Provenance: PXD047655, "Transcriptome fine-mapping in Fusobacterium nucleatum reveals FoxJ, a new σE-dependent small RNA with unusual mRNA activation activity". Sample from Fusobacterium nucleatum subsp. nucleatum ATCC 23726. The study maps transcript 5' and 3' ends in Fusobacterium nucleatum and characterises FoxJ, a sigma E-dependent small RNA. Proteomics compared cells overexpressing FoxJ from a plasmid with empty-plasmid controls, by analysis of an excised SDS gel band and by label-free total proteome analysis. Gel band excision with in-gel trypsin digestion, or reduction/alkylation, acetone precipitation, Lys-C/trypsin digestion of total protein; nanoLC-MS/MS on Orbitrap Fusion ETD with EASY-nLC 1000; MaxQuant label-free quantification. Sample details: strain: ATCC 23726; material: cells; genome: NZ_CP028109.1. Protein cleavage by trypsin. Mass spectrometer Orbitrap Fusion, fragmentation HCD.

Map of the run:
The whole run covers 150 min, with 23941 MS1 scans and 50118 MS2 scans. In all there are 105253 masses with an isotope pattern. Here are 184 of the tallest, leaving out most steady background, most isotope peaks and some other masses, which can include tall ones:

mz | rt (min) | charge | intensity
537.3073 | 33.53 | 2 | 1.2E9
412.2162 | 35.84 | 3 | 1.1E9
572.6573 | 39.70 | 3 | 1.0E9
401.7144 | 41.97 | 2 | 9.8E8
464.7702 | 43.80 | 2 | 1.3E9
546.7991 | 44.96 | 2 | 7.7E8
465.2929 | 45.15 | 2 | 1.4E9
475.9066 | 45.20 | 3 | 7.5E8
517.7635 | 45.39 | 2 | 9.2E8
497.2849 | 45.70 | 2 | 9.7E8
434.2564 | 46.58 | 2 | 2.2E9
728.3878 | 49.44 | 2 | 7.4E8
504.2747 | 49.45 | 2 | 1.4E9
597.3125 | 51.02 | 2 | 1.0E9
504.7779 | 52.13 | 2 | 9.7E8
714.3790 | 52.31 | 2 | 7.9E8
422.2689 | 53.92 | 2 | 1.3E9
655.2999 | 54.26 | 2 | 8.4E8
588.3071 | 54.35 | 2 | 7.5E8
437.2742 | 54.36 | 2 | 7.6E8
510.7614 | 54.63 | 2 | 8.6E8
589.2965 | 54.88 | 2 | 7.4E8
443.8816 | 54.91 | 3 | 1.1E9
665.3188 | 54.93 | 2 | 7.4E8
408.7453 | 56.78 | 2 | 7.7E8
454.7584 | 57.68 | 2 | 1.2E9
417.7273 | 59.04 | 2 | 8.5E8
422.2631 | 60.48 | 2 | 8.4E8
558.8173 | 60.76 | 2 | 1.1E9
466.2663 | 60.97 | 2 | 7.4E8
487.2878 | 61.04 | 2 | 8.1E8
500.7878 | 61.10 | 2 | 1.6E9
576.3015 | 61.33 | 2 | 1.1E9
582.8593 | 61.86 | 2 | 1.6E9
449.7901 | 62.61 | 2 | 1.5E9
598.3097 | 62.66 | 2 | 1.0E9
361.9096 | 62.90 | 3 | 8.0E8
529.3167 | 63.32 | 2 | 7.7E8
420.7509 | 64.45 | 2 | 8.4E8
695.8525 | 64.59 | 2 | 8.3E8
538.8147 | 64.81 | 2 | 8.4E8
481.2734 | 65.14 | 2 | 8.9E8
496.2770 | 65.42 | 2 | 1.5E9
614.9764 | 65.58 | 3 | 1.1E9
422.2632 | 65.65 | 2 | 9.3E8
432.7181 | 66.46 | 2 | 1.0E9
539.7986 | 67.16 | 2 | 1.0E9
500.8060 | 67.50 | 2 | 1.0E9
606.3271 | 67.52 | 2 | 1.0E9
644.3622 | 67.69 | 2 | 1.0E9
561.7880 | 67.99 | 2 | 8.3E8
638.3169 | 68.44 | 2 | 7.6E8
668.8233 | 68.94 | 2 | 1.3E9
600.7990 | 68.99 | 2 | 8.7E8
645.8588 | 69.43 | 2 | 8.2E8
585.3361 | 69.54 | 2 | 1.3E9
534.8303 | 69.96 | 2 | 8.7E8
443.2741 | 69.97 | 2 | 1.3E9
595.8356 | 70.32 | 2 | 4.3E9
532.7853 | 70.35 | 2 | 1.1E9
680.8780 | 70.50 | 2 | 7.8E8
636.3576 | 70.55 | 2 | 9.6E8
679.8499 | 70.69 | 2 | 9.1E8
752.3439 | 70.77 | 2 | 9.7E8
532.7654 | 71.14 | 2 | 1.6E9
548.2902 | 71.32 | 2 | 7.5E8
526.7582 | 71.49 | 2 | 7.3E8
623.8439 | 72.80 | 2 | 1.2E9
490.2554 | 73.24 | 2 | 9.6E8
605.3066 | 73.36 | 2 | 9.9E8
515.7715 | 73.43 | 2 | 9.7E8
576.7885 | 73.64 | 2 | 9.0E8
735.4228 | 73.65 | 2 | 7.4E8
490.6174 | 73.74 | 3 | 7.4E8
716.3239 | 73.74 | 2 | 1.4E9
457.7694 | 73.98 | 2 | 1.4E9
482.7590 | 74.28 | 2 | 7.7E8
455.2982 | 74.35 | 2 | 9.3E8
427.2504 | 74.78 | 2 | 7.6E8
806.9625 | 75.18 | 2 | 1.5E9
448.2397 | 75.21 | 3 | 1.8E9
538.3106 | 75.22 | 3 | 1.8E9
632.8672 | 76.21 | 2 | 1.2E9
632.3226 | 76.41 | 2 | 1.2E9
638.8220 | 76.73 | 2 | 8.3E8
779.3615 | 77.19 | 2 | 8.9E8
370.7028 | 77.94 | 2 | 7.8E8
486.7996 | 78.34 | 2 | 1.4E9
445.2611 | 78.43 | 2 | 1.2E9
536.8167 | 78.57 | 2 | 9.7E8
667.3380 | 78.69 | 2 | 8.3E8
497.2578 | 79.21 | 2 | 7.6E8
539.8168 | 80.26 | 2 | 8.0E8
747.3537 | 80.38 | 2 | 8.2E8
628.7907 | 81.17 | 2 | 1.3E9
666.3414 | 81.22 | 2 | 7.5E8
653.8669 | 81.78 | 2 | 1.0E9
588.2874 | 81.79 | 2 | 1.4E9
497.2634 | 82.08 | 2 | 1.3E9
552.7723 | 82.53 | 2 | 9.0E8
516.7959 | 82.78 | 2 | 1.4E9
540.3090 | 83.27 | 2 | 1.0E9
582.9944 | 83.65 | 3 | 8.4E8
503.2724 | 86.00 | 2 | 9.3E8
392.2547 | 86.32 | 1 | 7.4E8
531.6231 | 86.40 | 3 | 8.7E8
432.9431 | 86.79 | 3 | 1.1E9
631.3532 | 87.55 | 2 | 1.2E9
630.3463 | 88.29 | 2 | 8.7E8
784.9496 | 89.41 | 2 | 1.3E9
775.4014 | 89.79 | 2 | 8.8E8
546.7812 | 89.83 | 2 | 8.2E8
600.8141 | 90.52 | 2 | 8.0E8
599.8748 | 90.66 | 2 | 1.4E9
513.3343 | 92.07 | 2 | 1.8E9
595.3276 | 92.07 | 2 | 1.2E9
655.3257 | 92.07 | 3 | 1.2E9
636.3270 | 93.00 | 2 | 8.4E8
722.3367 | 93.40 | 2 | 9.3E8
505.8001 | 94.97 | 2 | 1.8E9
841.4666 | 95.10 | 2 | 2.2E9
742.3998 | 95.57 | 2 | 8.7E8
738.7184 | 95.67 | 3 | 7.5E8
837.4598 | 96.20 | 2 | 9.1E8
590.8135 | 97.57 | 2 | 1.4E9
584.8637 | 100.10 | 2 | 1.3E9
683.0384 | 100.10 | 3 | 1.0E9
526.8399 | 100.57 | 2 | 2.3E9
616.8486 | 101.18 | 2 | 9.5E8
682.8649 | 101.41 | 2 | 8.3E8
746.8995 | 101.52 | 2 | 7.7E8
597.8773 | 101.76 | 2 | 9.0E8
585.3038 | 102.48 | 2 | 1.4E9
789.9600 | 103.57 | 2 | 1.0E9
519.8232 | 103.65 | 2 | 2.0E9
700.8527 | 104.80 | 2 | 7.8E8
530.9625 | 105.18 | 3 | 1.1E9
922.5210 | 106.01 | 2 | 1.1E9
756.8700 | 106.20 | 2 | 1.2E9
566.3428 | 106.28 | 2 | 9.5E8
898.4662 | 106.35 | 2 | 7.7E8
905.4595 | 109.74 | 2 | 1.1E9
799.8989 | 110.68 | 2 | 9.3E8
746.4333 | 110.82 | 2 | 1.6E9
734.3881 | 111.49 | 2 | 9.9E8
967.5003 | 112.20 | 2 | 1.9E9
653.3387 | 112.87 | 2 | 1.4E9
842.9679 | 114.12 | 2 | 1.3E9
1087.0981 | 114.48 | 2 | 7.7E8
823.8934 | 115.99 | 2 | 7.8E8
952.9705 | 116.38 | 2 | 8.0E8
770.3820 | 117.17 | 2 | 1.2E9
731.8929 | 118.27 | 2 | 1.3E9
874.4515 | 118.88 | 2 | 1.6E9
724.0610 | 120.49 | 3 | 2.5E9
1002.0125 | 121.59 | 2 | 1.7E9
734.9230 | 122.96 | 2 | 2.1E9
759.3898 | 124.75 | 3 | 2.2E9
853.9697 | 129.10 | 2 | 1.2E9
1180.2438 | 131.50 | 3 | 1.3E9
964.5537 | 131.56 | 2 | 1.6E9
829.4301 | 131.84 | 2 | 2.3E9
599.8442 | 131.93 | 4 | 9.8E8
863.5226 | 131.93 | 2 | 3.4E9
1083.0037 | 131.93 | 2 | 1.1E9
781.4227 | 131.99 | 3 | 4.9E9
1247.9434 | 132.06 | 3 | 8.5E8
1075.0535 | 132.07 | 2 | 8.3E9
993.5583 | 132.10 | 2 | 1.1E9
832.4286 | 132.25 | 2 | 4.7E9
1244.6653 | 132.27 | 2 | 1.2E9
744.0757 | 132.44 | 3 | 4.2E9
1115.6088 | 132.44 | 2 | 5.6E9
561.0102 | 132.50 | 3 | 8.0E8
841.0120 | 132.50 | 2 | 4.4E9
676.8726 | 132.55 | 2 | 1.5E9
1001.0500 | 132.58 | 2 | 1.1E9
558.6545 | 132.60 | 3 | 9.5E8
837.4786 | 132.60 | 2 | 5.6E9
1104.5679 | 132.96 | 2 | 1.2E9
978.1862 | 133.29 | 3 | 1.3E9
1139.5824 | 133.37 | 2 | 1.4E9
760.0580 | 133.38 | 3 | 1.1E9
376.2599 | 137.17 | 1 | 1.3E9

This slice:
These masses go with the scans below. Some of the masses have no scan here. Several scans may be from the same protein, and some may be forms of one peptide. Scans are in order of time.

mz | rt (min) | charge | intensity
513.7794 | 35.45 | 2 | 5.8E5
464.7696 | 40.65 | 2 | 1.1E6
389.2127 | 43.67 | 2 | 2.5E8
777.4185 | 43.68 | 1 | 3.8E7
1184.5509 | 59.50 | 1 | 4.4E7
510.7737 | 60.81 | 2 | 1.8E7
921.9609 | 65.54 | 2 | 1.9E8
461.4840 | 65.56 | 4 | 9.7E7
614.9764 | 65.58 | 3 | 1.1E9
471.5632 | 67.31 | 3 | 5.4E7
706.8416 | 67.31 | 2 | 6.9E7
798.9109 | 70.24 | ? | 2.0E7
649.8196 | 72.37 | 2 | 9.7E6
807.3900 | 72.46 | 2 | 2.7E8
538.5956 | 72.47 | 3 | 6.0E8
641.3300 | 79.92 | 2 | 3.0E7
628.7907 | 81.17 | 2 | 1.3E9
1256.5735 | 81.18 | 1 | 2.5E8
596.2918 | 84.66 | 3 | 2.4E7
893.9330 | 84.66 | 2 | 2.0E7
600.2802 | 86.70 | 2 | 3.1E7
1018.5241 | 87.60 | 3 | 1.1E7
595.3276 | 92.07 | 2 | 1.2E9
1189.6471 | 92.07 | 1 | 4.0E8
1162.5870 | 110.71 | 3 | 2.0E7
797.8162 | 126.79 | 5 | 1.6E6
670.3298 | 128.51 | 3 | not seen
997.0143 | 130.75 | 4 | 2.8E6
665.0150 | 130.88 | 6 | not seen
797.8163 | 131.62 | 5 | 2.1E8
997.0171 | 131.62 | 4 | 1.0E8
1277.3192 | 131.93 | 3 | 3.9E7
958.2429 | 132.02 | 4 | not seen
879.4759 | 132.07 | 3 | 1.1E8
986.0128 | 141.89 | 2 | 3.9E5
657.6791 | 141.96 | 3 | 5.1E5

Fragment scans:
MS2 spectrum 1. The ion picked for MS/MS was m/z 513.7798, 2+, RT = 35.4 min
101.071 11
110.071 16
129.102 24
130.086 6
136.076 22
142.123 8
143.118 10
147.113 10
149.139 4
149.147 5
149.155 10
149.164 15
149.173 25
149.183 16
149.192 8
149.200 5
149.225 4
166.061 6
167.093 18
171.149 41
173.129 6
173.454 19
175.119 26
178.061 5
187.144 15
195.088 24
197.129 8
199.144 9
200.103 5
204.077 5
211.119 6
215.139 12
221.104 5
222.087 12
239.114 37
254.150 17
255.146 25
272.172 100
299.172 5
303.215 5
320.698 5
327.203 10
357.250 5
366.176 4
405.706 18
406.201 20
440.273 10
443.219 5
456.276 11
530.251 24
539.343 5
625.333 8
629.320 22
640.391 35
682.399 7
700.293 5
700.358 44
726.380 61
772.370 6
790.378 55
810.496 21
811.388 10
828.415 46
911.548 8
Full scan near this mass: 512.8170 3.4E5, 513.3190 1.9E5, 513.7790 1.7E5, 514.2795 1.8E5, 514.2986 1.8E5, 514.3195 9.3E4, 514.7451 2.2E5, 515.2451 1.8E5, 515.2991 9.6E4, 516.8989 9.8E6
Candidates:
1) VVQAVSHMR, probability 0.99
Source protein: Pyridoxal 5'-phosphate synthase subunit PdxS (pdxS, Q8RDP7)
Peak assignments:
175.119 y1
443.219 y3
530.251 y4
629.320 y5
700.358 y6
828.415 y7
199.144 b2
327.203 b3
811.388 y7-17
405.706 y7-18^2
406.201 y7-17^2
171.149 a2
299.172 VQA internal
101.071 imm. Q
110.071 imm. H

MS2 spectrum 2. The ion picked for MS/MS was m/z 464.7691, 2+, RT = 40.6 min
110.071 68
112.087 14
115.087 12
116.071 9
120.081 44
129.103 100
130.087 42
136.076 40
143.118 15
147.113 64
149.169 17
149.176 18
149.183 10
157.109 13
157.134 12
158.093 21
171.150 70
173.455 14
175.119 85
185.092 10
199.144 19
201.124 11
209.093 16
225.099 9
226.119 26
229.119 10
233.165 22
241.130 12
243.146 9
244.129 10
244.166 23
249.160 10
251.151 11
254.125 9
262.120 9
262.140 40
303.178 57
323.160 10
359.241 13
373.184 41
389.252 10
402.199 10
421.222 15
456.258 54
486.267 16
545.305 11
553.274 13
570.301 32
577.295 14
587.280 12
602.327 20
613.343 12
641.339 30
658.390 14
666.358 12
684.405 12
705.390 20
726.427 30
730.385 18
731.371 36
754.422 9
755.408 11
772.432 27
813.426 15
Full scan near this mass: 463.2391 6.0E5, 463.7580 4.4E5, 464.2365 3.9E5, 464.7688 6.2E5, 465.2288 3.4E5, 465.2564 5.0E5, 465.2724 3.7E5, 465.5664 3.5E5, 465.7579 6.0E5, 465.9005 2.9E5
Candidates:
1) RNLGEALR, probability 0.99
Source protein: Pyridoxal 5'-phosphate synthase subunit PdxS (pdxS, Q8RDP7)
Peak assignments:
175.119 y1
359.241 y3
545.305 y5
658.390 y6
772.432 y7
570.301 b5
641.339 b6
754.422 b7
157.109 y1-18
158.093 y1-17
755.408 y7-17
254.125 b2-17
553.274 b5-17
613.343 a6
726.427 a7
456.258 precursor-17^2
112.087 imm. R-17

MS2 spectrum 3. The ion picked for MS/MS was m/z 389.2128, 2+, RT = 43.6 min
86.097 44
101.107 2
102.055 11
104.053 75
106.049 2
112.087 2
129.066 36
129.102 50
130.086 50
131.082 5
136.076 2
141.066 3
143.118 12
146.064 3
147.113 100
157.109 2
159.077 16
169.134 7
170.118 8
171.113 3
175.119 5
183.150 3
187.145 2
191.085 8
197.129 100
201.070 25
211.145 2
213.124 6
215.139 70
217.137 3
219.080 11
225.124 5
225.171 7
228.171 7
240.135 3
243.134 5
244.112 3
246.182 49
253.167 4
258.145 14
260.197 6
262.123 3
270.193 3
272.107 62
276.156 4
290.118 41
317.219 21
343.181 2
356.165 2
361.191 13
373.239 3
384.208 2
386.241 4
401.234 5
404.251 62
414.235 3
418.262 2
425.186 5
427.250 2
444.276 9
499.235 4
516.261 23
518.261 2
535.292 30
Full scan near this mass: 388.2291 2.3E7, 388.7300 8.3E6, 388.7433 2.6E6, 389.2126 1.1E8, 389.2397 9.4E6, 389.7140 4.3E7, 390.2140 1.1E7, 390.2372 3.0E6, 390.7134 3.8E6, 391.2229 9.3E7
Candidates:
1) EIMSAVK, probability 0.99
Source protein: Pyridoxal 5'-phosphate synthase subunit PdxS (pdxS, Q8RDP7)
Peak assignments:
147.113 y1
246.182 y2
317.219 y3
404.251 y4
535.292 y5
243.134 b2
129.102 y1-18
130.086 y1-17
228.171 y2-18
386.241 y4-18
518.261 y5-17
225.124 b2-18
356.165 b3-18
102.055 a1
215.139 a2
131.082 SA-28 internal
141.066 SA-18 internal
143.118 AV-28 internal
159.077 SA internal
171.113 AV internal
191.085 MS-28 internal
201.070 MS-18 internal
219.080 MS internal
240.135 SAV-18 internal
258.145 SAV internal
272.107 MSA-18 internal
290.118 MSA internal
86.097 imm. L/I
101.107 imm. K
104.053 imm. M

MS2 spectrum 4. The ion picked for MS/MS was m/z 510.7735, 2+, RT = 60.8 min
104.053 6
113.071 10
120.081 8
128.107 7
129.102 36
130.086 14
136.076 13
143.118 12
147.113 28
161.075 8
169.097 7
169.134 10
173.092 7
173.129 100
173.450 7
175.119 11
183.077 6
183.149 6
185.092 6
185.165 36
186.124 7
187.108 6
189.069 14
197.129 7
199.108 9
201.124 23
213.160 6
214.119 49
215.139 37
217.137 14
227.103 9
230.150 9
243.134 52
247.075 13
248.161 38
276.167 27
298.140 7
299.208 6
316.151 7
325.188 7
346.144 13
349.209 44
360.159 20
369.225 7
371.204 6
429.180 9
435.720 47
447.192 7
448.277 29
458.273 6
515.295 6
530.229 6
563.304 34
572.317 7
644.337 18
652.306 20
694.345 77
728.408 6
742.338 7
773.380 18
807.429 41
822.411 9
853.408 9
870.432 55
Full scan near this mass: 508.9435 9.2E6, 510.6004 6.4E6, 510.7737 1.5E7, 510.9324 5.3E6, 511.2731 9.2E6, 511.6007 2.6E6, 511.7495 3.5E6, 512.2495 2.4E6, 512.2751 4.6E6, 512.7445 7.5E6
Candidates:
1) GGVIMDVTTK, probability 0.99
Source protein: Pyridoxal 5'-phosphate synthase subunit PdxS (pdxS, Q8RDP7)
Peak assignments:
147.113 y1
248.161 y2
349.209 y3
448.277 y4
563.304 y5
694.345 y6
807.429 y7
214.119 b3
773.380 b8
129.102 y1-18
130.086 y1-17
230.150 y2-18
186.124 a3
298.140 DVT-18 internal
316.151 DVT internal
346.144 MDV internal
360.159 IMD internal
447.192 MDVT internal
104.053 imm. M

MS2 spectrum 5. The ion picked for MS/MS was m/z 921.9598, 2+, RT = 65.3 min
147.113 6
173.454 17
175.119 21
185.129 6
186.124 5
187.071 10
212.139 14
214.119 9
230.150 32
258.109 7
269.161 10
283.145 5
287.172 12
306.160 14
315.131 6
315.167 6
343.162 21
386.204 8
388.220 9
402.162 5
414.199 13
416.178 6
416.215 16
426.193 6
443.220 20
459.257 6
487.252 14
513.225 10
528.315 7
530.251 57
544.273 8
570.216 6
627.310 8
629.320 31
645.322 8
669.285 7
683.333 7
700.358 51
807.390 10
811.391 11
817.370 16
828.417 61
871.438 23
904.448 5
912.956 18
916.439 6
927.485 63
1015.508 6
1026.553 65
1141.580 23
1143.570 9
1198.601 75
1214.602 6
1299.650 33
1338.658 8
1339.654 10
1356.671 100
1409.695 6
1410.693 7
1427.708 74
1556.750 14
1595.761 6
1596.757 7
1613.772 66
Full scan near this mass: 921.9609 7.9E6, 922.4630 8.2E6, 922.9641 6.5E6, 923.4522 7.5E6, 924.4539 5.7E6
Against scan 1, this peptide measures about 816.36 Da heavier. Recurring here: that scan's y1, y3, y4, y5, y6 and y7. Moved by the same mass: that scan's b2 to 1015.508 (b11 here), b3 to 1143.570 (b12 here).
Candidates:
1) TKGEAGTGDVVQAVSHMR, probability 0.99
Source protein: Pyridoxal 5'-phosphate synthase subunit PdxS (pdxS, Q8RDP7)
Peak assignments:
175.119 y1
306.160 y2
443.220 y3
530.251 y4
629.320 y5
700.358 y6
828.417 y7
927.485 y8
1026.553 y9
1141.580 y10
1198.601 y11
1299.650 y12
1356.671 y13
1427.708 y14
1556.750 y15
1613.772 y16
807.390 y16^2
871.438 y17^2
230.150 b2
287.172 b3
416.215 b4
487.252 b5
544.273 b6
645.322 b7
817.370 b9
916.439 b10
1015.508 b11
1143.570 b12
1214.602 b13
426.193 y3-17
513.225 y4-17
683.333 y6-17
811.391 y7-17
1338.658 y13-18
1339.654 y13-17
1409.695 y14-18
1410.693 y14-17
1595.761 y16-18
1596.757 y16-17
212.139 b2-18
269.161 b3-18
627.310 b7-18
388.220 a4
459.257 a5
912.956 precursor-18^2
186.124 KG internal
187.071 GE internal
258.109 GEA internal
315.131 GEAG internal
315.167 KGE internal
386.204 KGEA internal

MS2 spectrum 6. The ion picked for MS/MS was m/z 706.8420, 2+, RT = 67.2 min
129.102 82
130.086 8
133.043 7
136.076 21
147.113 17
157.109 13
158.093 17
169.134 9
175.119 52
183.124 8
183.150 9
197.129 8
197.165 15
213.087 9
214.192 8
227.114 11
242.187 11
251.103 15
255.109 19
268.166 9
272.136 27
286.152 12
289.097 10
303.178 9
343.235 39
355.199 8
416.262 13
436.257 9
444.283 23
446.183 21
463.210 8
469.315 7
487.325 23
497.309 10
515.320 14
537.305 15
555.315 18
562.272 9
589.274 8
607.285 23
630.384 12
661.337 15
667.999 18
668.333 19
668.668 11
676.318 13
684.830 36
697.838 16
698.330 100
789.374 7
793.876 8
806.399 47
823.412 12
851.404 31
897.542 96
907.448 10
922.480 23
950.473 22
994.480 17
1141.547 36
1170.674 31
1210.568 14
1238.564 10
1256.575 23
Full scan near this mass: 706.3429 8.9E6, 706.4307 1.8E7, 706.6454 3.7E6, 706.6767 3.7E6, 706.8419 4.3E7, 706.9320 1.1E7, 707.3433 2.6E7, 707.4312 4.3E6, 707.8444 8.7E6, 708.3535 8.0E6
Candidates:
1) RDFSTPFVC(cam)GAR, probability 0.99
Source protein: Pyridoxal 5'-phosphate synthase subunit PdxS (pdxS, Q8RDP7)
Peak assignments:
175.119 y1
303.178 y3
463.210 y4
562.272 y5
806.399 y7
907.448 y8
994.480 y9
1141.547 y10
1256.575 y11
272.136 b2
607.285 b5
851.404 b7
950.473 b8
1238.564 b11
157.109 y1-18
158.093 y1-17
286.152 y3-17
446.183 y4-17
789.374 y7-17
255.109 b2-17
589.274 b5-18
823.412 a7
922.480 a8
1210.568 a11
697.838 precursor-18^2
698.330 precursor-17^2
289.097 C(cam)GA internal
133.043 imm. C(cam)
Further peaks fit a co-eluting peptide: KISSVPGISVTPVK [z=2] - y1 147.113, b2 242.187, y3 343.235, y4 444.283, b5 515.320, y6 630.384, y9 897.542, y12 1170.674

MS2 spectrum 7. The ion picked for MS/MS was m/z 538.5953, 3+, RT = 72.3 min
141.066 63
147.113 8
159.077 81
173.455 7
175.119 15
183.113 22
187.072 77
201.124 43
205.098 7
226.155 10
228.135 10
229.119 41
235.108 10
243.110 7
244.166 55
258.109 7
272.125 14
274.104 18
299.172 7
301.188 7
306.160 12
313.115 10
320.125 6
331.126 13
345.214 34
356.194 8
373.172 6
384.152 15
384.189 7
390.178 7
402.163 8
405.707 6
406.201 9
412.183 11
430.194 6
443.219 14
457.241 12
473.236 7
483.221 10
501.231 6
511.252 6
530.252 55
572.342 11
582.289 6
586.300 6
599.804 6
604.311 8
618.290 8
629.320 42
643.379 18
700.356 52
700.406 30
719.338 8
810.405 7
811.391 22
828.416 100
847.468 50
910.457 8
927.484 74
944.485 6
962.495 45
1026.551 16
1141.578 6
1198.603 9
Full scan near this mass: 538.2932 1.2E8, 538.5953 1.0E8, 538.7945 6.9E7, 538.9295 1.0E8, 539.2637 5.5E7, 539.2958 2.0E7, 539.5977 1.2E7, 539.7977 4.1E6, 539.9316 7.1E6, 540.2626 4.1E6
Compared with scan 5, the neutral mass is about 229.14 Da lighter. The peaks in common include that scan's y4, y5, y6, y7, y8, y9, y10 and y11. Shifted by that mass: that scan's b4 to 187.072 (b2 here), b5 to 258.109 (b3 here).
Candidates:
1) GEAGTGDVVQAVSHMR, probability 0.99
Source protein: Pyridoxal 5'-phosphate synthase subunit PdxS (pdxS, Q8RDP7)
Peak assignments:
175.119 y1
306.160 y2
443.219 y3
530.252 y4
629.320 y5
700.356 y6
828.416 y7
927.484 y8
1026.551 y9
1141.578 y10
1198.603 y11
599.804 y11^2
187.072 b2
258.109 b3
810.405 y7-18
811.391 y7-17
405.707 y7-18^2
406.201 y7-17^2
910.457 y8-17
159.077 a2
228.135 VQ internal
272.125 GDV internal
274.104 TGD internal
299.172 VQA internal
331.126 GTGD internal
373.172 TGDV internal
Further peaks fit a co-eluting peptide: IDFGANITPK [z=2] - y1 147.113, b2 229.119, y2 244.166, y3 345.214, y5 572.342, b6 618.290, y6 643.379, y8 847.468, y9 962.495

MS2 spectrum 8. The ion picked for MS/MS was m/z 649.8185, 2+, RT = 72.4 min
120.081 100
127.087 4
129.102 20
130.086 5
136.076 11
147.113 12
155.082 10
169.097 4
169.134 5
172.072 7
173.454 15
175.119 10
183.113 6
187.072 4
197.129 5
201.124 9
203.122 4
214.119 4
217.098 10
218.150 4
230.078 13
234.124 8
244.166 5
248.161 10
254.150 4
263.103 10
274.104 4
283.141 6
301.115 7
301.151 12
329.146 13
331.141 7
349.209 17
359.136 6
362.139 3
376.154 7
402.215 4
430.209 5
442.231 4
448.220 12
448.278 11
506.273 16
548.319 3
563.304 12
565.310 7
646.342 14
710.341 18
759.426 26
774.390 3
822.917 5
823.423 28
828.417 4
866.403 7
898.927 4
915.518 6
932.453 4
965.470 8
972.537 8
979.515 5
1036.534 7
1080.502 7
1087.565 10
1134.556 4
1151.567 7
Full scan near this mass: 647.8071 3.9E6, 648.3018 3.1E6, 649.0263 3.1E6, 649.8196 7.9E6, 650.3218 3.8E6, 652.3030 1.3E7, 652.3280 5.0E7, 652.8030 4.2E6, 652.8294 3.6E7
Relative to scan 4, this peptide measures about 278.09 Da heavier. Shared peaks include scan 4's y1, y2, y3, y4 and y5.
Candidates:
1) FN(deam)GGVIM(ox)DVTTK, probability 0.99
Source protein: Pyridoxal 5'-phosphate synthase subunit PdxS (pdxS, Q8RDP7)
Peak assignments:
147.113 y1
248.161 y2
349.209 y3
448.278 y4
563.304 y5
710.341 y6
823.423 y7
979.515 y9
1036.534 y10
1151.567 y11
263.103 b2
129.102 y1-18
130.086 y1-17
646.342 y6-64
759.426 y7-64
915.518 y9-64
972.537 y10-64
1087.565 y11-64
359.136 b4-18
214.119 GGV internal
230.078 N(deam)GG internal
329.146 N(deam)GGV internal
362.139 M(ox)DV internal
376.154 IM(ox)D internal
120.081 imm. F

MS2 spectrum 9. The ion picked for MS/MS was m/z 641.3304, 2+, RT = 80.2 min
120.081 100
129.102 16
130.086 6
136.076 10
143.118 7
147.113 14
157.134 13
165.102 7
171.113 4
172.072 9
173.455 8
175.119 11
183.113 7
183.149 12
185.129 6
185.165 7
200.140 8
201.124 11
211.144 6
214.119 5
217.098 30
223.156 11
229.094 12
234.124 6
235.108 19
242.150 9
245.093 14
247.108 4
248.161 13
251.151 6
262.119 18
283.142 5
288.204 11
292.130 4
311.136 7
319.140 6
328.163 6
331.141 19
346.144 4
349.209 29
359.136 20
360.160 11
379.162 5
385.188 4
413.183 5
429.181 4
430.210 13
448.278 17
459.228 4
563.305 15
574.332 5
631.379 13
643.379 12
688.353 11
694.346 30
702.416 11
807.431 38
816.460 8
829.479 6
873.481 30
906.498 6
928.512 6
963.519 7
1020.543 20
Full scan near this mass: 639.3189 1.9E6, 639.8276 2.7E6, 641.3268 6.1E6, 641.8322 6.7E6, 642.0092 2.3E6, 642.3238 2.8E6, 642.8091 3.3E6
Compared with scan 4, this peptide measures about 261.11 Da heavier. Recurring here: that scan's y1, y2, y3, y4, y5, y6 and y7.
Candidates:
1) FNGGVIMDVTTK, probability 0.99
Source protein: Pyridoxal 5'-phosphate synthase subunit PdxS (pdxS, Q8RDP7)
Peak assignments:
147.113 y1
248.161 y2
349.209 y3
448.278 y4
563.305 y5
694.346 y6
807.431 y7
906.498 y8
963.519 y9
1020.543 y10
262.119 b2
319.140 b3
129.102 y1-18
130.086 y1-17
245.093 b2-17
359.136 b4-17
234.124 a2
172.072 NG internal
183.113 VT-18 internal
201.124 VT internal
214.119 GGV internal
229.094 NGG internal
328.163 NGGV internal
346.144 MDV internal
360.160 IMD internal
459.228 VIMD internal
120.081 imm. F

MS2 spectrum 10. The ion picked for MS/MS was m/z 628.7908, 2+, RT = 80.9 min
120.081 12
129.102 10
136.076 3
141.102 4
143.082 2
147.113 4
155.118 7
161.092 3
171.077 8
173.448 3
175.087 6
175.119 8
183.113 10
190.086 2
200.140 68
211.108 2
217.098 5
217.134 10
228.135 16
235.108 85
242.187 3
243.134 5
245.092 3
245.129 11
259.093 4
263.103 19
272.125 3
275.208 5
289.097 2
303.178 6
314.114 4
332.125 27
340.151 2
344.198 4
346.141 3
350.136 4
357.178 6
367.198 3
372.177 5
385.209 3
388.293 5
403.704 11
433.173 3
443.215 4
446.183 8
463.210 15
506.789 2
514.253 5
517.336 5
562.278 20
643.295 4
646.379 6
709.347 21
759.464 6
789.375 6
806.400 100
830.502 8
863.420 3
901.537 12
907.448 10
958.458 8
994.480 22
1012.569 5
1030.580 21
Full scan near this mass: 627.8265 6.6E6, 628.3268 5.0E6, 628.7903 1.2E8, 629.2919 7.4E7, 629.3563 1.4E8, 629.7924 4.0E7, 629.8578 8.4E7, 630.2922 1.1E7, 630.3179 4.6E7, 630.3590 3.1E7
Relative to scan 6, this peptide measures about 156.10 Da lighter. Shared peaks include scan 6's y1, y3, y4, y5, y7, y8 and y9.
Candidates:
1) DFSTPFVC(cam)GAR, probability 0.99
Source protein: Pyridoxal 5'-phosphate synthase subunit PdxS (pdxS, Q8RDP7)
Peak assignments:
175.119 y1
303.178 y3
463.210 y4
562.278 y5
709.347 y6
806.400 y7
403.704 y7^2
907.448 y8
994.480 y9
263.103 b2
350.136 b3
446.183 y4-17
789.375 y7-17
245.092 b2-18
332.125 b3-18
433.173 b4-18
235.108 a2
217.134 PF-28 internal
245.129 PF internal
289.097 C(cam)GA internal
344.198 PFV internal
120.081 imm. F
Further peaks fit a co-eluting peptide: NIEAAIEELKK [z=2] - y1 147.113, b2 228.135, y2 275.208, b3 357.178, y3 388.293, y4 517.336, y5 646.379, y6 759.464, y7 830.502, y8 901.537, y9 1030.580

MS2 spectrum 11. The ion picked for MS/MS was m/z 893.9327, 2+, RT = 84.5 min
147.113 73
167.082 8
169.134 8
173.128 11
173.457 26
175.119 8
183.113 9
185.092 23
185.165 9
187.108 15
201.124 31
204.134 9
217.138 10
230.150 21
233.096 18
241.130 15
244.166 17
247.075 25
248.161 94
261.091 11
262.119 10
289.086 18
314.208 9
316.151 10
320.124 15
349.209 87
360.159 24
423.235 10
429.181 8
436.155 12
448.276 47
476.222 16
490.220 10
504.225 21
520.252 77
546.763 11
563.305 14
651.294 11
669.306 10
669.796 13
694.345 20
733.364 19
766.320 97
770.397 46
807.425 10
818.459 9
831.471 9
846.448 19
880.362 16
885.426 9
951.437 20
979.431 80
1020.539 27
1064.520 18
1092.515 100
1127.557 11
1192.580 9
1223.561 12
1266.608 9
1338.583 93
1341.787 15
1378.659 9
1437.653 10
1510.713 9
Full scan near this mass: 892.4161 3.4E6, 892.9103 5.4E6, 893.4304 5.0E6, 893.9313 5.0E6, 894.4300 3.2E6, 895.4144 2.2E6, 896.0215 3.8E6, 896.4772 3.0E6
Candidates:
1) MDTRFN(deam)GGVIMDVTTK at M+1, probability 0.90
Source protein: Pyridoxal 5'-phosphate synthase subunit PdxS (pdxS, Q8RDP7)
Peak assignments:
147.113 y1
248.161 y2
349.209 y3
448.276 y4
563.305 y5
694.345 y6
807.425 y7
1020.539 y10
770.397 y14^2
247.075 b2
504.225 b4
651.294 b5
766.320 b6
880.362 b8
979.431 b9
490.220 b9^2
1092.515 b10
546.763 b10^2
1223.561 b11
1338.583 b12
669.796 b12^2
1437.653 b13
230.150 y2-18
320.124 a3
951.437 a9
1064.520 a10
173.128 VT-28 internal
183.113 VT-18 internal
201.124 VT internal
316.151 DVT internal
360.159 IMD internal
476.222 RFN(deam)G internal
520.252 DTRF internal

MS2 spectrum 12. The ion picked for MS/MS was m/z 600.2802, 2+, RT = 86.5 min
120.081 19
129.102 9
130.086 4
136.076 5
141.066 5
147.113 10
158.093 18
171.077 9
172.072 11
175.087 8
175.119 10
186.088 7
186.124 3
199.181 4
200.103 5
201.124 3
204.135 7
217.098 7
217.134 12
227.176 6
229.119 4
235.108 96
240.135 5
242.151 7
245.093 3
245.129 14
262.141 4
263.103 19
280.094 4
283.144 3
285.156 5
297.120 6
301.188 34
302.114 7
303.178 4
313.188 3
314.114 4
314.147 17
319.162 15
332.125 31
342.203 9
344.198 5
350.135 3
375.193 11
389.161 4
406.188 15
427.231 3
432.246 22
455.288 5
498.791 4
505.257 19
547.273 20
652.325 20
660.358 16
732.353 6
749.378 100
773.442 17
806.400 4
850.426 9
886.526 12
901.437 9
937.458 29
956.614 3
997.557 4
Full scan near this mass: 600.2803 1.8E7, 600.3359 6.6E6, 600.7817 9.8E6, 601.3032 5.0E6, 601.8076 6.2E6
Against scan 10, this peptide measures about 57.02 Da lighter. The peaks in common include scan 10's b2, b3, y1 and y3. Moved by the same mass, divided by the ion's charge: scan 10's y4 to 406.188, y5 to 505.257, y6 to 652.325, y7 to 749.378, y7^2 to 375.193.
Candidates:
1) DFSTPFVCGAR, probability 0.99
Source protein: Pyridoxal 5'-phosphate synthase subunit PdxS (pdxS, Q8RDP7)
Peak assignments:
175.119 y1
303.178 y3
406.188 y4
505.257 y5
652.325 y6
749.378 y7
375.193 y7^2
850.426 y8
937.458 y9
263.103 b2
350.135 b3
158.093 y1-17
389.161 y4-17
732.353 y7-17
245.093 b2-18
332.125 b3-18
235.108 a2
217.134 PF-28 internal
245.129 PF internal
344.198 PFV internal
120.081 imm. F

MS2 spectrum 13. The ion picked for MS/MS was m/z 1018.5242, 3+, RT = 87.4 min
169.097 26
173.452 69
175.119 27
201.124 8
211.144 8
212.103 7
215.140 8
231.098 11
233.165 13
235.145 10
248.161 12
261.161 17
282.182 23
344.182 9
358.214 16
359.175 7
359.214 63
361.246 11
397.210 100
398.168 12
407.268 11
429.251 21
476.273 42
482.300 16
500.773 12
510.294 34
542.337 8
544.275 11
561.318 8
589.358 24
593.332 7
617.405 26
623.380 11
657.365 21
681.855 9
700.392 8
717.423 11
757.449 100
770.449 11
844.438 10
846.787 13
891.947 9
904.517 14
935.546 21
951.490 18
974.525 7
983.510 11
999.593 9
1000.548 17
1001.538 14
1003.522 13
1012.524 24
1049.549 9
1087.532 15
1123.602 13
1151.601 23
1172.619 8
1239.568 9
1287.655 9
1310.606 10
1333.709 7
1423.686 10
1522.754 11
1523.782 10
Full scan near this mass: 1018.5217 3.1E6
Candidates:
1) YVHDNGRLPVPNFSAGGVATPADAALMRR at M+1, probability 0.90
Source protein: Pyridoxal 5'-phosphate synthase subunit PdxS (pdxS, Q8RDP7)
Peak assignments:
175.119 y1
717.423 y6
359.214 y6^2
1000.548 y9
500.773 y9^2
1172.619 y11
951.490 y19^2
1049.549 y21^2
1151.601 b10
681.855 b12^2
700.392 y6-17
983.510 y9-17
1287.655 b26-17^2
235.145 a2
1123.602 a10
1012.524 precursor-17^3
359.175 PNF internal
407.268 LPVP internal

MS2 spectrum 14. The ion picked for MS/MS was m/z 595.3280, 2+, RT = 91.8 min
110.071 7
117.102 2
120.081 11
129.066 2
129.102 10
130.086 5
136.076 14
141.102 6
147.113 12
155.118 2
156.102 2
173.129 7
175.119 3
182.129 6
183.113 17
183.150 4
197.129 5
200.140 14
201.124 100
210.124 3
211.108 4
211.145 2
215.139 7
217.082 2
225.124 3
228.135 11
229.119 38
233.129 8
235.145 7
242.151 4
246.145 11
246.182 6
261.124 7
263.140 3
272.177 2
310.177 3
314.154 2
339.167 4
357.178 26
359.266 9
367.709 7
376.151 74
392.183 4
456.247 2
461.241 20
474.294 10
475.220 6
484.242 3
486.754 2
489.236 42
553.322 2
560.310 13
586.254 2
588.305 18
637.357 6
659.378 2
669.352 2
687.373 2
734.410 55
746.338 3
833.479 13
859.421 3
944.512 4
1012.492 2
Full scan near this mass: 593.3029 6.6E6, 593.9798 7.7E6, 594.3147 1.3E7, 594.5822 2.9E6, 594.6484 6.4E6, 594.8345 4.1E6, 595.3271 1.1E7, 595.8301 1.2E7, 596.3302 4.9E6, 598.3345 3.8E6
Candidates:
1) DLQVPYDLVK, probability 0.99
Source protein: Pyridoxal 5'-phosphate synthase subunit PdxS (pdxS, Q8RDP7)
Peak assignments:
147.113 y1
246.182 y2
359.266 y3
474.294 y4
637.357 y5
734.410 y6
367.709 y6^2
833.479 y7
229.119 b2
357.178 b3
456.247 b4
129.102 y1-18
130.086 y1-17
310.177 y5-18^2
944.512 y8-17
211.108 b2-18
339.167 b3-18
201.124 a2
197.129 VP internal
200.140 QV-28 internal
228.135 QV internal
233.129 PY-28 internal
242.151 LQ internal
261.124 PY internal
376.151 PYD internal
392.183 YDL internal
475.220 VPYD internal
489.236 PYDL internal
588.305 PYDLV internal
136.076 imm. Y

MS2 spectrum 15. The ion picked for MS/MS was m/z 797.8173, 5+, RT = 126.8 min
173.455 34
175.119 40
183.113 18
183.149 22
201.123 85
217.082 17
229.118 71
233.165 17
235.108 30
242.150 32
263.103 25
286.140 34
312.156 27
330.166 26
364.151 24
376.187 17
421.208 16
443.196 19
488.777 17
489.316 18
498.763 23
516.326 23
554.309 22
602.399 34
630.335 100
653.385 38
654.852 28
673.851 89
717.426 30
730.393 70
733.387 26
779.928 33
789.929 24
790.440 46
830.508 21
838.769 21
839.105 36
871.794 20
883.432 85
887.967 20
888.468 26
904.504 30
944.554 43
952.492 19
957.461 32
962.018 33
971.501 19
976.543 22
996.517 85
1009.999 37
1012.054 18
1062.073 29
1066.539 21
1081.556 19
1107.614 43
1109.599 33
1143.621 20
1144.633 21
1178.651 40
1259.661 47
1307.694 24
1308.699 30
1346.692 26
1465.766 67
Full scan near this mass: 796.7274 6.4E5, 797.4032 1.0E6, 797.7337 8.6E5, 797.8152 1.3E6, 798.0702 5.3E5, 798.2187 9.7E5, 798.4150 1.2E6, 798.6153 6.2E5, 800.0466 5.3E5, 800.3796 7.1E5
Candidates:
1) IGHFVEAEILQAIGIDFIDESEVLSPADSVHHVNKR, probability 0.99
Source protein: Pyridoxal 5'-phosphate synthase subunit PdxS (pdxS, Q8RDP7)
Peak assignments:
175.119 y1
516.326 y4
653.385 y5
790.440 y6
976.543 y8
488.777 y8^2
1259.661 y11
630.335 y11^2
1346.692 y12
673.851 y12^2
730.393 y13^2
779.928 y14^2
887.967 y16^2
952.492 y17^2
1009.999 y18^2
1066.539 y19^2
554.309 b5
883.432 b8
996.517 b9
498.763 b9^2
1109.599 b10
1308.699 b12
654.852 b12^2
183.113 LS-18 internal
201.123 LS internal
217.082 ES internal
235.108 DF-28 internal
242.150 LQ internal
263.103 DF internal
376.187 FVE internal
888.468 y16^2 13C
Further peaks fit a co-eluting peptide: IDGYTDFIGTEAYNLDLSVKR [z=3] - b2 229.118, b3 286.140, y4 489.316, y5 602.399, y6 717.426, y7 830.508, y8 944.554, y9 1107.614, y10 1178.651, y11 1307.694, y13 1465.766

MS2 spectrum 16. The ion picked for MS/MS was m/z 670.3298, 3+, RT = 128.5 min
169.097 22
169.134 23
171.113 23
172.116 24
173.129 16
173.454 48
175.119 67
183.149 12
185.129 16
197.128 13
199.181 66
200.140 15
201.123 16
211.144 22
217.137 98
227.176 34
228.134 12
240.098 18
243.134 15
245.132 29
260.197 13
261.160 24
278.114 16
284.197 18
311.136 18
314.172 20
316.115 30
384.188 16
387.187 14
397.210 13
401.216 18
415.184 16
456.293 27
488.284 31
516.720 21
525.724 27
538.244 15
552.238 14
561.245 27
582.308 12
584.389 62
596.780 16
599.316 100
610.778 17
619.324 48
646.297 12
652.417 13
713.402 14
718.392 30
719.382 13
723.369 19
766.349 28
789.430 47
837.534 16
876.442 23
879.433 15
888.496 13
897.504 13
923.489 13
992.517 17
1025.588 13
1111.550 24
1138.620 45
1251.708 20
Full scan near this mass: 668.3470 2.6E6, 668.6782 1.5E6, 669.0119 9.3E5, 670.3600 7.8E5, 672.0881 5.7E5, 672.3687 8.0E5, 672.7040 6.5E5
Candidates:
1) EQAIIAEEAGAVAVMALER with a calcium ion in place of two protons (+37.947 Da) (unlocalised), probability 0.40
2) something unlisted, probability 0.60
Source protein: Pyridoxal 5'-phosphate synthase subunit PdxS (pdxS, Q8RDP7), if the peptide is right
Peak assignments:
175.119 y1
488.284 y4
619.324 y5
718.392 y6
789.430 y7
888.496 y8
876.442 y17^2
240.098 b2-18
311.136 b3-18

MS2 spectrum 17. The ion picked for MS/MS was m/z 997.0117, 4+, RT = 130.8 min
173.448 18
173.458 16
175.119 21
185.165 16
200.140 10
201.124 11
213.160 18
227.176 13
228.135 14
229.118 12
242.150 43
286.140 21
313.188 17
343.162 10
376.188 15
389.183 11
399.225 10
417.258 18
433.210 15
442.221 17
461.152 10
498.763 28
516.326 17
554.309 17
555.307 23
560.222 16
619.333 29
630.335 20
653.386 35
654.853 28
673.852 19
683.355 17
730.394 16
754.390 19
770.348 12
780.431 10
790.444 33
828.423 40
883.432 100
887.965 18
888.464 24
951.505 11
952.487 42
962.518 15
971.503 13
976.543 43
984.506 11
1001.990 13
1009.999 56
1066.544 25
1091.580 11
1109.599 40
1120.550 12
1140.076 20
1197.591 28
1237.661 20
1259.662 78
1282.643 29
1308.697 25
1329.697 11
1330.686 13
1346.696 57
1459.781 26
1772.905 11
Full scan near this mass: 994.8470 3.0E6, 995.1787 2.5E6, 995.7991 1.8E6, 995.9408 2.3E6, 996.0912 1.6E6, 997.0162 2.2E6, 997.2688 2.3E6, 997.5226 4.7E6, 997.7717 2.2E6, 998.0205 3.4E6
Same neutral mass as scan 15, in a different charge state, but 4 min later. The peaks in common include scan 15's y11^2, y12, y12^2, y13^2, y16^2, y17^2, y18^2 and y19^2.
Candidates:
1) IGHFVEAEILQAIGIDFIDESEVLSPADSVHHVNKR, probability 0.90
Source protein: Pyridoxal 5'-phosphate synthase subunit PdxS (pdxS, Q8RDP7)
Peak assignments:
175.119 y1
417.258 y3
516.326 y4
653.386 y5
790.444 y6
976.543 y8
1091.580 y9
1259.662 y11
630.335 y11^2
1346.696 y12
673.852 y12^2
1459.781 y13
730.394 y13^2
887.965 y16^2
952.487 y17^2
1009.999 y18^2
1066.544 y19^2
1140.076 y20^2
1197.591 y21^2
1282.643 y23^2
554.309 b5
683.355 b6
754.390 b7
883.432 b8
442.221 b8^2
498.763 b9^2
1109.599 b10
555.307 b10^2
1237.661 b11
619.333 b11^2
1308.697 b12
654.853 b12^2
433.210 b8-18^2
185.165 VL-28 internal
201.124 LS internal
213.160 VL internal
227.176 IL internal
229.118 VE internal
242.150 LQ internal
286.140 GID internal
313.188 LQA internal
376.188 FVE internal
399.225 IGID internal
461.152 DESE internal
888.464 y16^2 13C

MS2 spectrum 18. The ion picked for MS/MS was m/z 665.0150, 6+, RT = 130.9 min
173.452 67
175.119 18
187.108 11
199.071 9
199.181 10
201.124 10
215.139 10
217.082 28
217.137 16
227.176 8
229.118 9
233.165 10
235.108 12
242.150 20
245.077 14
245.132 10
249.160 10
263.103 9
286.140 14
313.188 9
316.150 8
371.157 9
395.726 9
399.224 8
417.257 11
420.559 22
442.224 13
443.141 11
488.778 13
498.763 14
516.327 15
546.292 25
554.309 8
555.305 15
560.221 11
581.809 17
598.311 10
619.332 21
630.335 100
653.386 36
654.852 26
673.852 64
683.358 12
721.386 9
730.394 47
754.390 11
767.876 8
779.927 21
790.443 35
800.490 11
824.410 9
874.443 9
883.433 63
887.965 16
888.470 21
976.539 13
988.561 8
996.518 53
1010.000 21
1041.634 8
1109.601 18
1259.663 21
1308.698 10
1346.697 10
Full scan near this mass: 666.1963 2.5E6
Same neutral mass as scan 15, in a different charge state, but 4 min later. The peaks in common include scan 15's y11, y11^2, y12, y12^2, y13^2, y14^2, y16^2 and y18^2.
Candidates:
1) IGHFVEAEILQAIGIDFIDESEVLSPADSVHHVNKR, probability 0.99
Source protein: Pyridoxal 5'-phosphate synthase subunit PdxS (pdxS, Q8RDP7)
Peak assignments:
175.119 y1
417.257 y3
516.327 y4
653.386 y5
790.443 y6
395.726 y6^2
976.539 y8
488.778 y8^2
546.292 y9^2
581.809 y10^2
1259.663 y11
630.335 y11^2
420.559 y11^3
1346.697 y12
673.852 y12^2
730.394 y13^2
779.927 y14^2
887.965 y16^2
1010.000 y18^2
554.309 b5
683.358 b6
754.390 b7
883.433 b8
442.224 b8^2
996.518 b9
498.763 b9^2
1109.601 b10
555.305 b10^2
619.332 b11^2
1308.698 b12
654.852 b12^2
721.386 y13-18^2
187.108 SV internal
199.071 ES-18 internal
199.181 IL-28 internal
201.124 LS internal
217.082 ES internal
227.176 IL internal
229.118 VE internal
235.108 DF-28 internal
242.150 LQ internal
245.077 DE internal
263.103 DF internal
286.140 GID internal
313.188 LQA internal
316.150 SEV internal
371.157 SPAD internal
399.224 IGID internal
888.470 y16^2 13C

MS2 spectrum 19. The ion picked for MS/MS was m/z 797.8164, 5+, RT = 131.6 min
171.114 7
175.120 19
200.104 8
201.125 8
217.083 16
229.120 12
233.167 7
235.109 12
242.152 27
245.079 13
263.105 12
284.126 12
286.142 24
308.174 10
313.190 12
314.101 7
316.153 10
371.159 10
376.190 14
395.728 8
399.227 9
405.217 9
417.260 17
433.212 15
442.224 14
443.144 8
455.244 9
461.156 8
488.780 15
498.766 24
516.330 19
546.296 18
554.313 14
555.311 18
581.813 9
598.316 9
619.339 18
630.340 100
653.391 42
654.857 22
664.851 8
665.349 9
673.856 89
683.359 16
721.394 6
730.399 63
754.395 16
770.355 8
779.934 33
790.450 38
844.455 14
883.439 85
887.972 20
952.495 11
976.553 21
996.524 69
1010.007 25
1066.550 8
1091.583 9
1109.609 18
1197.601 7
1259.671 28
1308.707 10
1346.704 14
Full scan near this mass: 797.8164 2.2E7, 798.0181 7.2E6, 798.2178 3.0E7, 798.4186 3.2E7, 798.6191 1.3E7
Same neutral mass as scan 18, in a different charge state. Shared peaks include that scan's y11, y11^2, y12, y12^2, y13^2, y14^2, y16^2 and y18^2.
Candidates:
1) IGHFVEAEILQAIGIDFIDESEVLSPADSVHHVNKR, probability 0.99
Source protein: Pyridoxal 5'-phosphate synthase subunit PdxS (pdxS, Q8RDP7)
Peak assignments:
175.120 y1
417.260 y3
516.330 y4
653.391 y5
790.450 y6
395.728 y6^2
976.553 y8
488.780 y8^2
1091.583 y9
546.296 y9^2
581.813 y10^2
1259.671 y11
630.340 y11^2
1346.704 y12
673.856 y12^2
730.399 y13^2
779.934 y14^2
844.455 y15^2
887.972 y16^2
952.495 y17^2
1010.007 y18^2
1066.550 y19^2
1197.601 y21^2
171.114 b2
308.174 b3
455.244 b4
554.313 b5
683.359 b6
754.395 b7
883.439 b8
442.224 b8^2
996.524 b9
498.766 b9^2
1109.609 b10
555.311 b10^2
619.339 b11^2
1308.707 b12
654.857 b12^2
664.851 y12-18^2
721.394 y13-18^2
665.349 b6-18
200.104 QA internal
201.125 LS internal
217.083 ES internal
229.120 VE internal
235.109 DF-28 internal
242.152 LQ internal
245.079 DE internal
263.105 DF internal
284.126 PAD internal
286.142 GID internal
313.190 LQA internal
316.153 SEV internal
371.159 SPAD internal
376.190 FVE internal
399.227 IGID internal
433.212 GIDF internal
461.156 DESE internal

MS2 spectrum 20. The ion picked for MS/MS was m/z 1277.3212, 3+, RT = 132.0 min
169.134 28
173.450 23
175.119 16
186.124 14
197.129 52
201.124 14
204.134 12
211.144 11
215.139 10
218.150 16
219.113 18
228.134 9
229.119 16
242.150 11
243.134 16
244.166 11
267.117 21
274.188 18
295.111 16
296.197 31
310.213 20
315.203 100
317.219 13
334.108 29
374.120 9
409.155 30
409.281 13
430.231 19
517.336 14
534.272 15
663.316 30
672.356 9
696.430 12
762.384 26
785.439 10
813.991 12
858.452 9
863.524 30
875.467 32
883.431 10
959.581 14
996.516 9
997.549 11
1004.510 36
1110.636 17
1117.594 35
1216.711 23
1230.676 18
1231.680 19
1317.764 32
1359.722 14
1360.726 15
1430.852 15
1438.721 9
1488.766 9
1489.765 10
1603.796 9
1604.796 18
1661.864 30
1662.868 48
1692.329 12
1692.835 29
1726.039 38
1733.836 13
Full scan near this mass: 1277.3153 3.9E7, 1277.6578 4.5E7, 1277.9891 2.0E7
Candidates: unknown

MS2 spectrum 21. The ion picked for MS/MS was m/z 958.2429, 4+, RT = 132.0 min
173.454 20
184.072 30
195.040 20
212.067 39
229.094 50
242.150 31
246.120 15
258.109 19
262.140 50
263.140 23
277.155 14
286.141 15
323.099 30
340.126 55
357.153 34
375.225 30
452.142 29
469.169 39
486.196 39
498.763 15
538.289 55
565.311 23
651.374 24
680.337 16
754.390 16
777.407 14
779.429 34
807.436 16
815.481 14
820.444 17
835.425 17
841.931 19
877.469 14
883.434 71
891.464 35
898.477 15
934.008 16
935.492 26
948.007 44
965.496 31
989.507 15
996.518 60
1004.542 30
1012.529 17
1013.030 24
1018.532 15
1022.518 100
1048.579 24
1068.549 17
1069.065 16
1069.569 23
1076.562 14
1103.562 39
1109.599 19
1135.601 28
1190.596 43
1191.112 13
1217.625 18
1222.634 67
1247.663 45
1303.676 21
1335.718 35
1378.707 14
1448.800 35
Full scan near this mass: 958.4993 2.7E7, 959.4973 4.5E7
Candidates:
1) IGHFVEAEILQAIGIDFIDESEVLSPADSVHHVNK at M+1, probability 0.60
2) something unlisted, probability 0.40
Source protein: Pyridoxal 5'-phosphate synthase subunit PdxS (pdxS, Q8RDP7), if the peptide is right
Peak assignments:
820.444 y7
1103.562 y10
1190.596 y11
1303.676 y12
754.390 b7
883.434 b8
996.518 b9
498.763 b9^2
1109.599 b10

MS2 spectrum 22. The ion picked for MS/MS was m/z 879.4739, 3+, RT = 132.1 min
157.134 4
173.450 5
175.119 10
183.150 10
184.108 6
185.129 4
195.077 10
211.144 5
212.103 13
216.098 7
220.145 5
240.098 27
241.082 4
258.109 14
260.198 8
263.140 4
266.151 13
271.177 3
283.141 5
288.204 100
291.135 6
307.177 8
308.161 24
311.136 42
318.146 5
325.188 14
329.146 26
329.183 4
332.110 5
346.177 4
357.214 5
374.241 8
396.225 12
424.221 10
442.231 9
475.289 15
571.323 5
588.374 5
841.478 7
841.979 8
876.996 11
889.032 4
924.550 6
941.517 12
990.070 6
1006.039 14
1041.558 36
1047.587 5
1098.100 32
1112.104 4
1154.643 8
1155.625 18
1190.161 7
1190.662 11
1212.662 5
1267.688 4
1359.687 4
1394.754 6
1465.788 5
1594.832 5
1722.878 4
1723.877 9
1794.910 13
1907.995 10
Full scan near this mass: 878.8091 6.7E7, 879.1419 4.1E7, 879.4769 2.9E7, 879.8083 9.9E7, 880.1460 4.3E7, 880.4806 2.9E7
Candidates:
1) EQAIIAEEAGAVAVMALERIPADIR, probability 0.90
Source protein: Pyridoxal 5'-phosphate synthase subunit PdxS (pdxS, Q8RDP7)
Peak assignments:
175.119 y1
288.204 y2
571.323 y5
841.478 y16^2
876.996 y17^2
941.517 y18^2
1006.039 y19^2
1041.558 y20^2
1098.100 y21^2
1154.643 y22^2
1190.161 y23^2
258.109 b2
329.146 b3
442.231 b4
271.177 y2-17
1267.688 y11-17
240.098 b2-18
241.082 b2-17
311.136 b3-18
424.221 b4-18
157.134 AI-28 internal
183.150 IP-28 internal
185.129 AI internal
211.144 IP internal
841.979 y16^2 13C
1190.662 y23^2 13C

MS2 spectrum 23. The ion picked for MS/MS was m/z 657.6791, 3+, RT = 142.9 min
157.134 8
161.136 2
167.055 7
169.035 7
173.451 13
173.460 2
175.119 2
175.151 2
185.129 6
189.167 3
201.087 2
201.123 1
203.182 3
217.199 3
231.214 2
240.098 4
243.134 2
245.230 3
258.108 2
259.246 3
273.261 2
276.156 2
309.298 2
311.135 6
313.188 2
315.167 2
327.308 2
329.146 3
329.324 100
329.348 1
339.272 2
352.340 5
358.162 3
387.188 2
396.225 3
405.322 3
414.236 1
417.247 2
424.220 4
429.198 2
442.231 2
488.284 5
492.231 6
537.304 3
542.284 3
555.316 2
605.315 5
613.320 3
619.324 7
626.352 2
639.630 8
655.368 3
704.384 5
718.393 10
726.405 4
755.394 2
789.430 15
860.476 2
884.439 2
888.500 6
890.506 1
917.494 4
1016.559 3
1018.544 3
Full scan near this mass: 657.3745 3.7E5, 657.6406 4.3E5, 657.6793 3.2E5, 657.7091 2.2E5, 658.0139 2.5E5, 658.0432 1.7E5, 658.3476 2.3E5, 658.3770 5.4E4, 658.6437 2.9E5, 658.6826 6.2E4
Relative to scan 22, the neutral mass is about 665.38 Da lighter. Recurring here: that scan's b2, b3, b4 and y1.
Candidates:
1) EQAIIAEEAGAVAVMALER, probability 0.99
Source protein: Pyridoxal 5'-phosphate synthase subunit PdxS (pdxS, Q8RDP7)
Peak assignments:
175.119 y1
417.247 y3
488.284 y4
619.324 y5
718.393 y6
789.430 y7
888.500 y8
1016.559 y10
258.108 b2
329.146 b3
442.231 b4
555.316 b5
626.352 b6
755.394 b7
884.439 b8
240.098 b2-18
311.135 b3-18
424.220 b4-18
537.304 b5-18
414.236 a4
313.188 QAI internal
Further peaks fit a co-eluting peptide: AILEDIAILTGGVVISEEK [z=3] - b2 185.129, y2 276.156, y4 492.231, b5 542.284, y5 605.315, b6 655.368, y6 704.384, b7 726.405, y8 860.476, y9 917.494, y10 1018.544

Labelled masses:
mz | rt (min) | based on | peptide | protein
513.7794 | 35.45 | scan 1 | VVQAVSHMR | pdxS
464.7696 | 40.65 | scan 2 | RNLGEALR | pdxS
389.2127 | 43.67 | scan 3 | EIMSAVK | pdxS
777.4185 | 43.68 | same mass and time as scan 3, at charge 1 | EIMSAVK | pdxS
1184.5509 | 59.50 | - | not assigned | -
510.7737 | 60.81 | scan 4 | GGVIMDVTTK | pdxS
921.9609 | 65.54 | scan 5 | TKGEAGTGDVVQAVSHMR | pdxS
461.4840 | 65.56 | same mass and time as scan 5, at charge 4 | TKGEAGTGDVVQAVSHMR | pdxS
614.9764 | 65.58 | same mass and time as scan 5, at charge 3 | TKGEAGTGDVVQAVSHMR | pdxS
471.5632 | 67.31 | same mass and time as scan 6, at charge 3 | RDFSTPFVC(cam)GAR | pdxS
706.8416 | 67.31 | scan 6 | RDFSTPFVC(cam)GAR | pdxS
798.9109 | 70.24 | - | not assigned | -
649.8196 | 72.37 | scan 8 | FN(deam)GGVIM(ox)DVTTK | pdxS
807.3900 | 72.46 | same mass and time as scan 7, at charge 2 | GEAGTGDVVQAVSHMR | pdxS
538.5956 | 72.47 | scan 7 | GEAGTGDVVQAVSHMR | pdxS
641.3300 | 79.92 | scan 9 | FNGGVIMDVTTK | pdxS
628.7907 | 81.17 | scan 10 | DFSTPFVC(cam)GAR | pdxS
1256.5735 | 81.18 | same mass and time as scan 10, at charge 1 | DFSTPFVC(cam)GAR | pdxS
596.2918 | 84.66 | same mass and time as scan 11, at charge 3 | MDTRFN(deam)GGVIMDVTTK at M+1 | pdxS
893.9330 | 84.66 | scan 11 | MDTRFN(deam)GGVIMDVTTK at M+1 | pdxS
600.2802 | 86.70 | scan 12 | DFSTPFVCGAR | pdxS
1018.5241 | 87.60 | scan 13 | YVHDNGRLPVPNFSAGGVATPADAALMRR at M+1 | pdxS
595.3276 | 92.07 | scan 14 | DLQVPYDLVK | pdxS
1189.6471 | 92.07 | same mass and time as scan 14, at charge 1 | DLQVPYDLVK | pdxS
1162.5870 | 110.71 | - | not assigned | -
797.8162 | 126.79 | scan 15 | IGHFVEAEILQAIGIDFIDESEVLSPADSVHHVNKR | pdxS
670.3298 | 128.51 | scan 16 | EQAIIAEEAGAVAVMALER, carrying a calcium ion in place of two protons (+37.947 Da) at an undetermined site (only a guess) | pdxS, if the peptide is right
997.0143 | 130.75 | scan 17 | IGHFVEAEILQAIGIDFIDESEVLSPADSVHHVNKR | pdxS
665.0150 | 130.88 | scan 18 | IGHFVEAEILQAIGIDFIDESEVLSPADSVHHVNKR | pdxS
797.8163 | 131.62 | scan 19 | IGHFVEAEILQAIGIDFIDESEVLSPADSVHHVNKR | pdxS
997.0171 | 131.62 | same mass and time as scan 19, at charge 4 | IGHFVEAEILQAIGIDFIDESEVLSPADSVHHVNKR | pdxS
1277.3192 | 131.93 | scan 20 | not assigned | -
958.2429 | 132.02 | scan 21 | IGHFVEAEILQAIGIDFIDESEVLSPADSVHHVNK at M+1 (uncertain) | pdxS, if the peptide is right
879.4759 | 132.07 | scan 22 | EQAIIAEEAGAVAVMALERIPADIR | pdxS
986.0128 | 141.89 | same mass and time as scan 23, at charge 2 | EQAIIAEEAGAVAVMALER | pdxS
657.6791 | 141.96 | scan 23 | EQAIIAEEAGAVAVMALER | pdxS

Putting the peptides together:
- Scans 1, 2, 3, 4, 5, 6, 7, 8, 9, 10, 11, 12, 13, 14, 15, 17, 18, 19, 22 and 23: 15 peptides of Pyridoxal 5'-phosphate synthase subunit PdxS (pdxS, Q8RDP7). These scans cover residues 1-41, 57-63, 72-125, 136-153 and 176-214 of its 280 residues. Scans 16 and 21 may belong here too.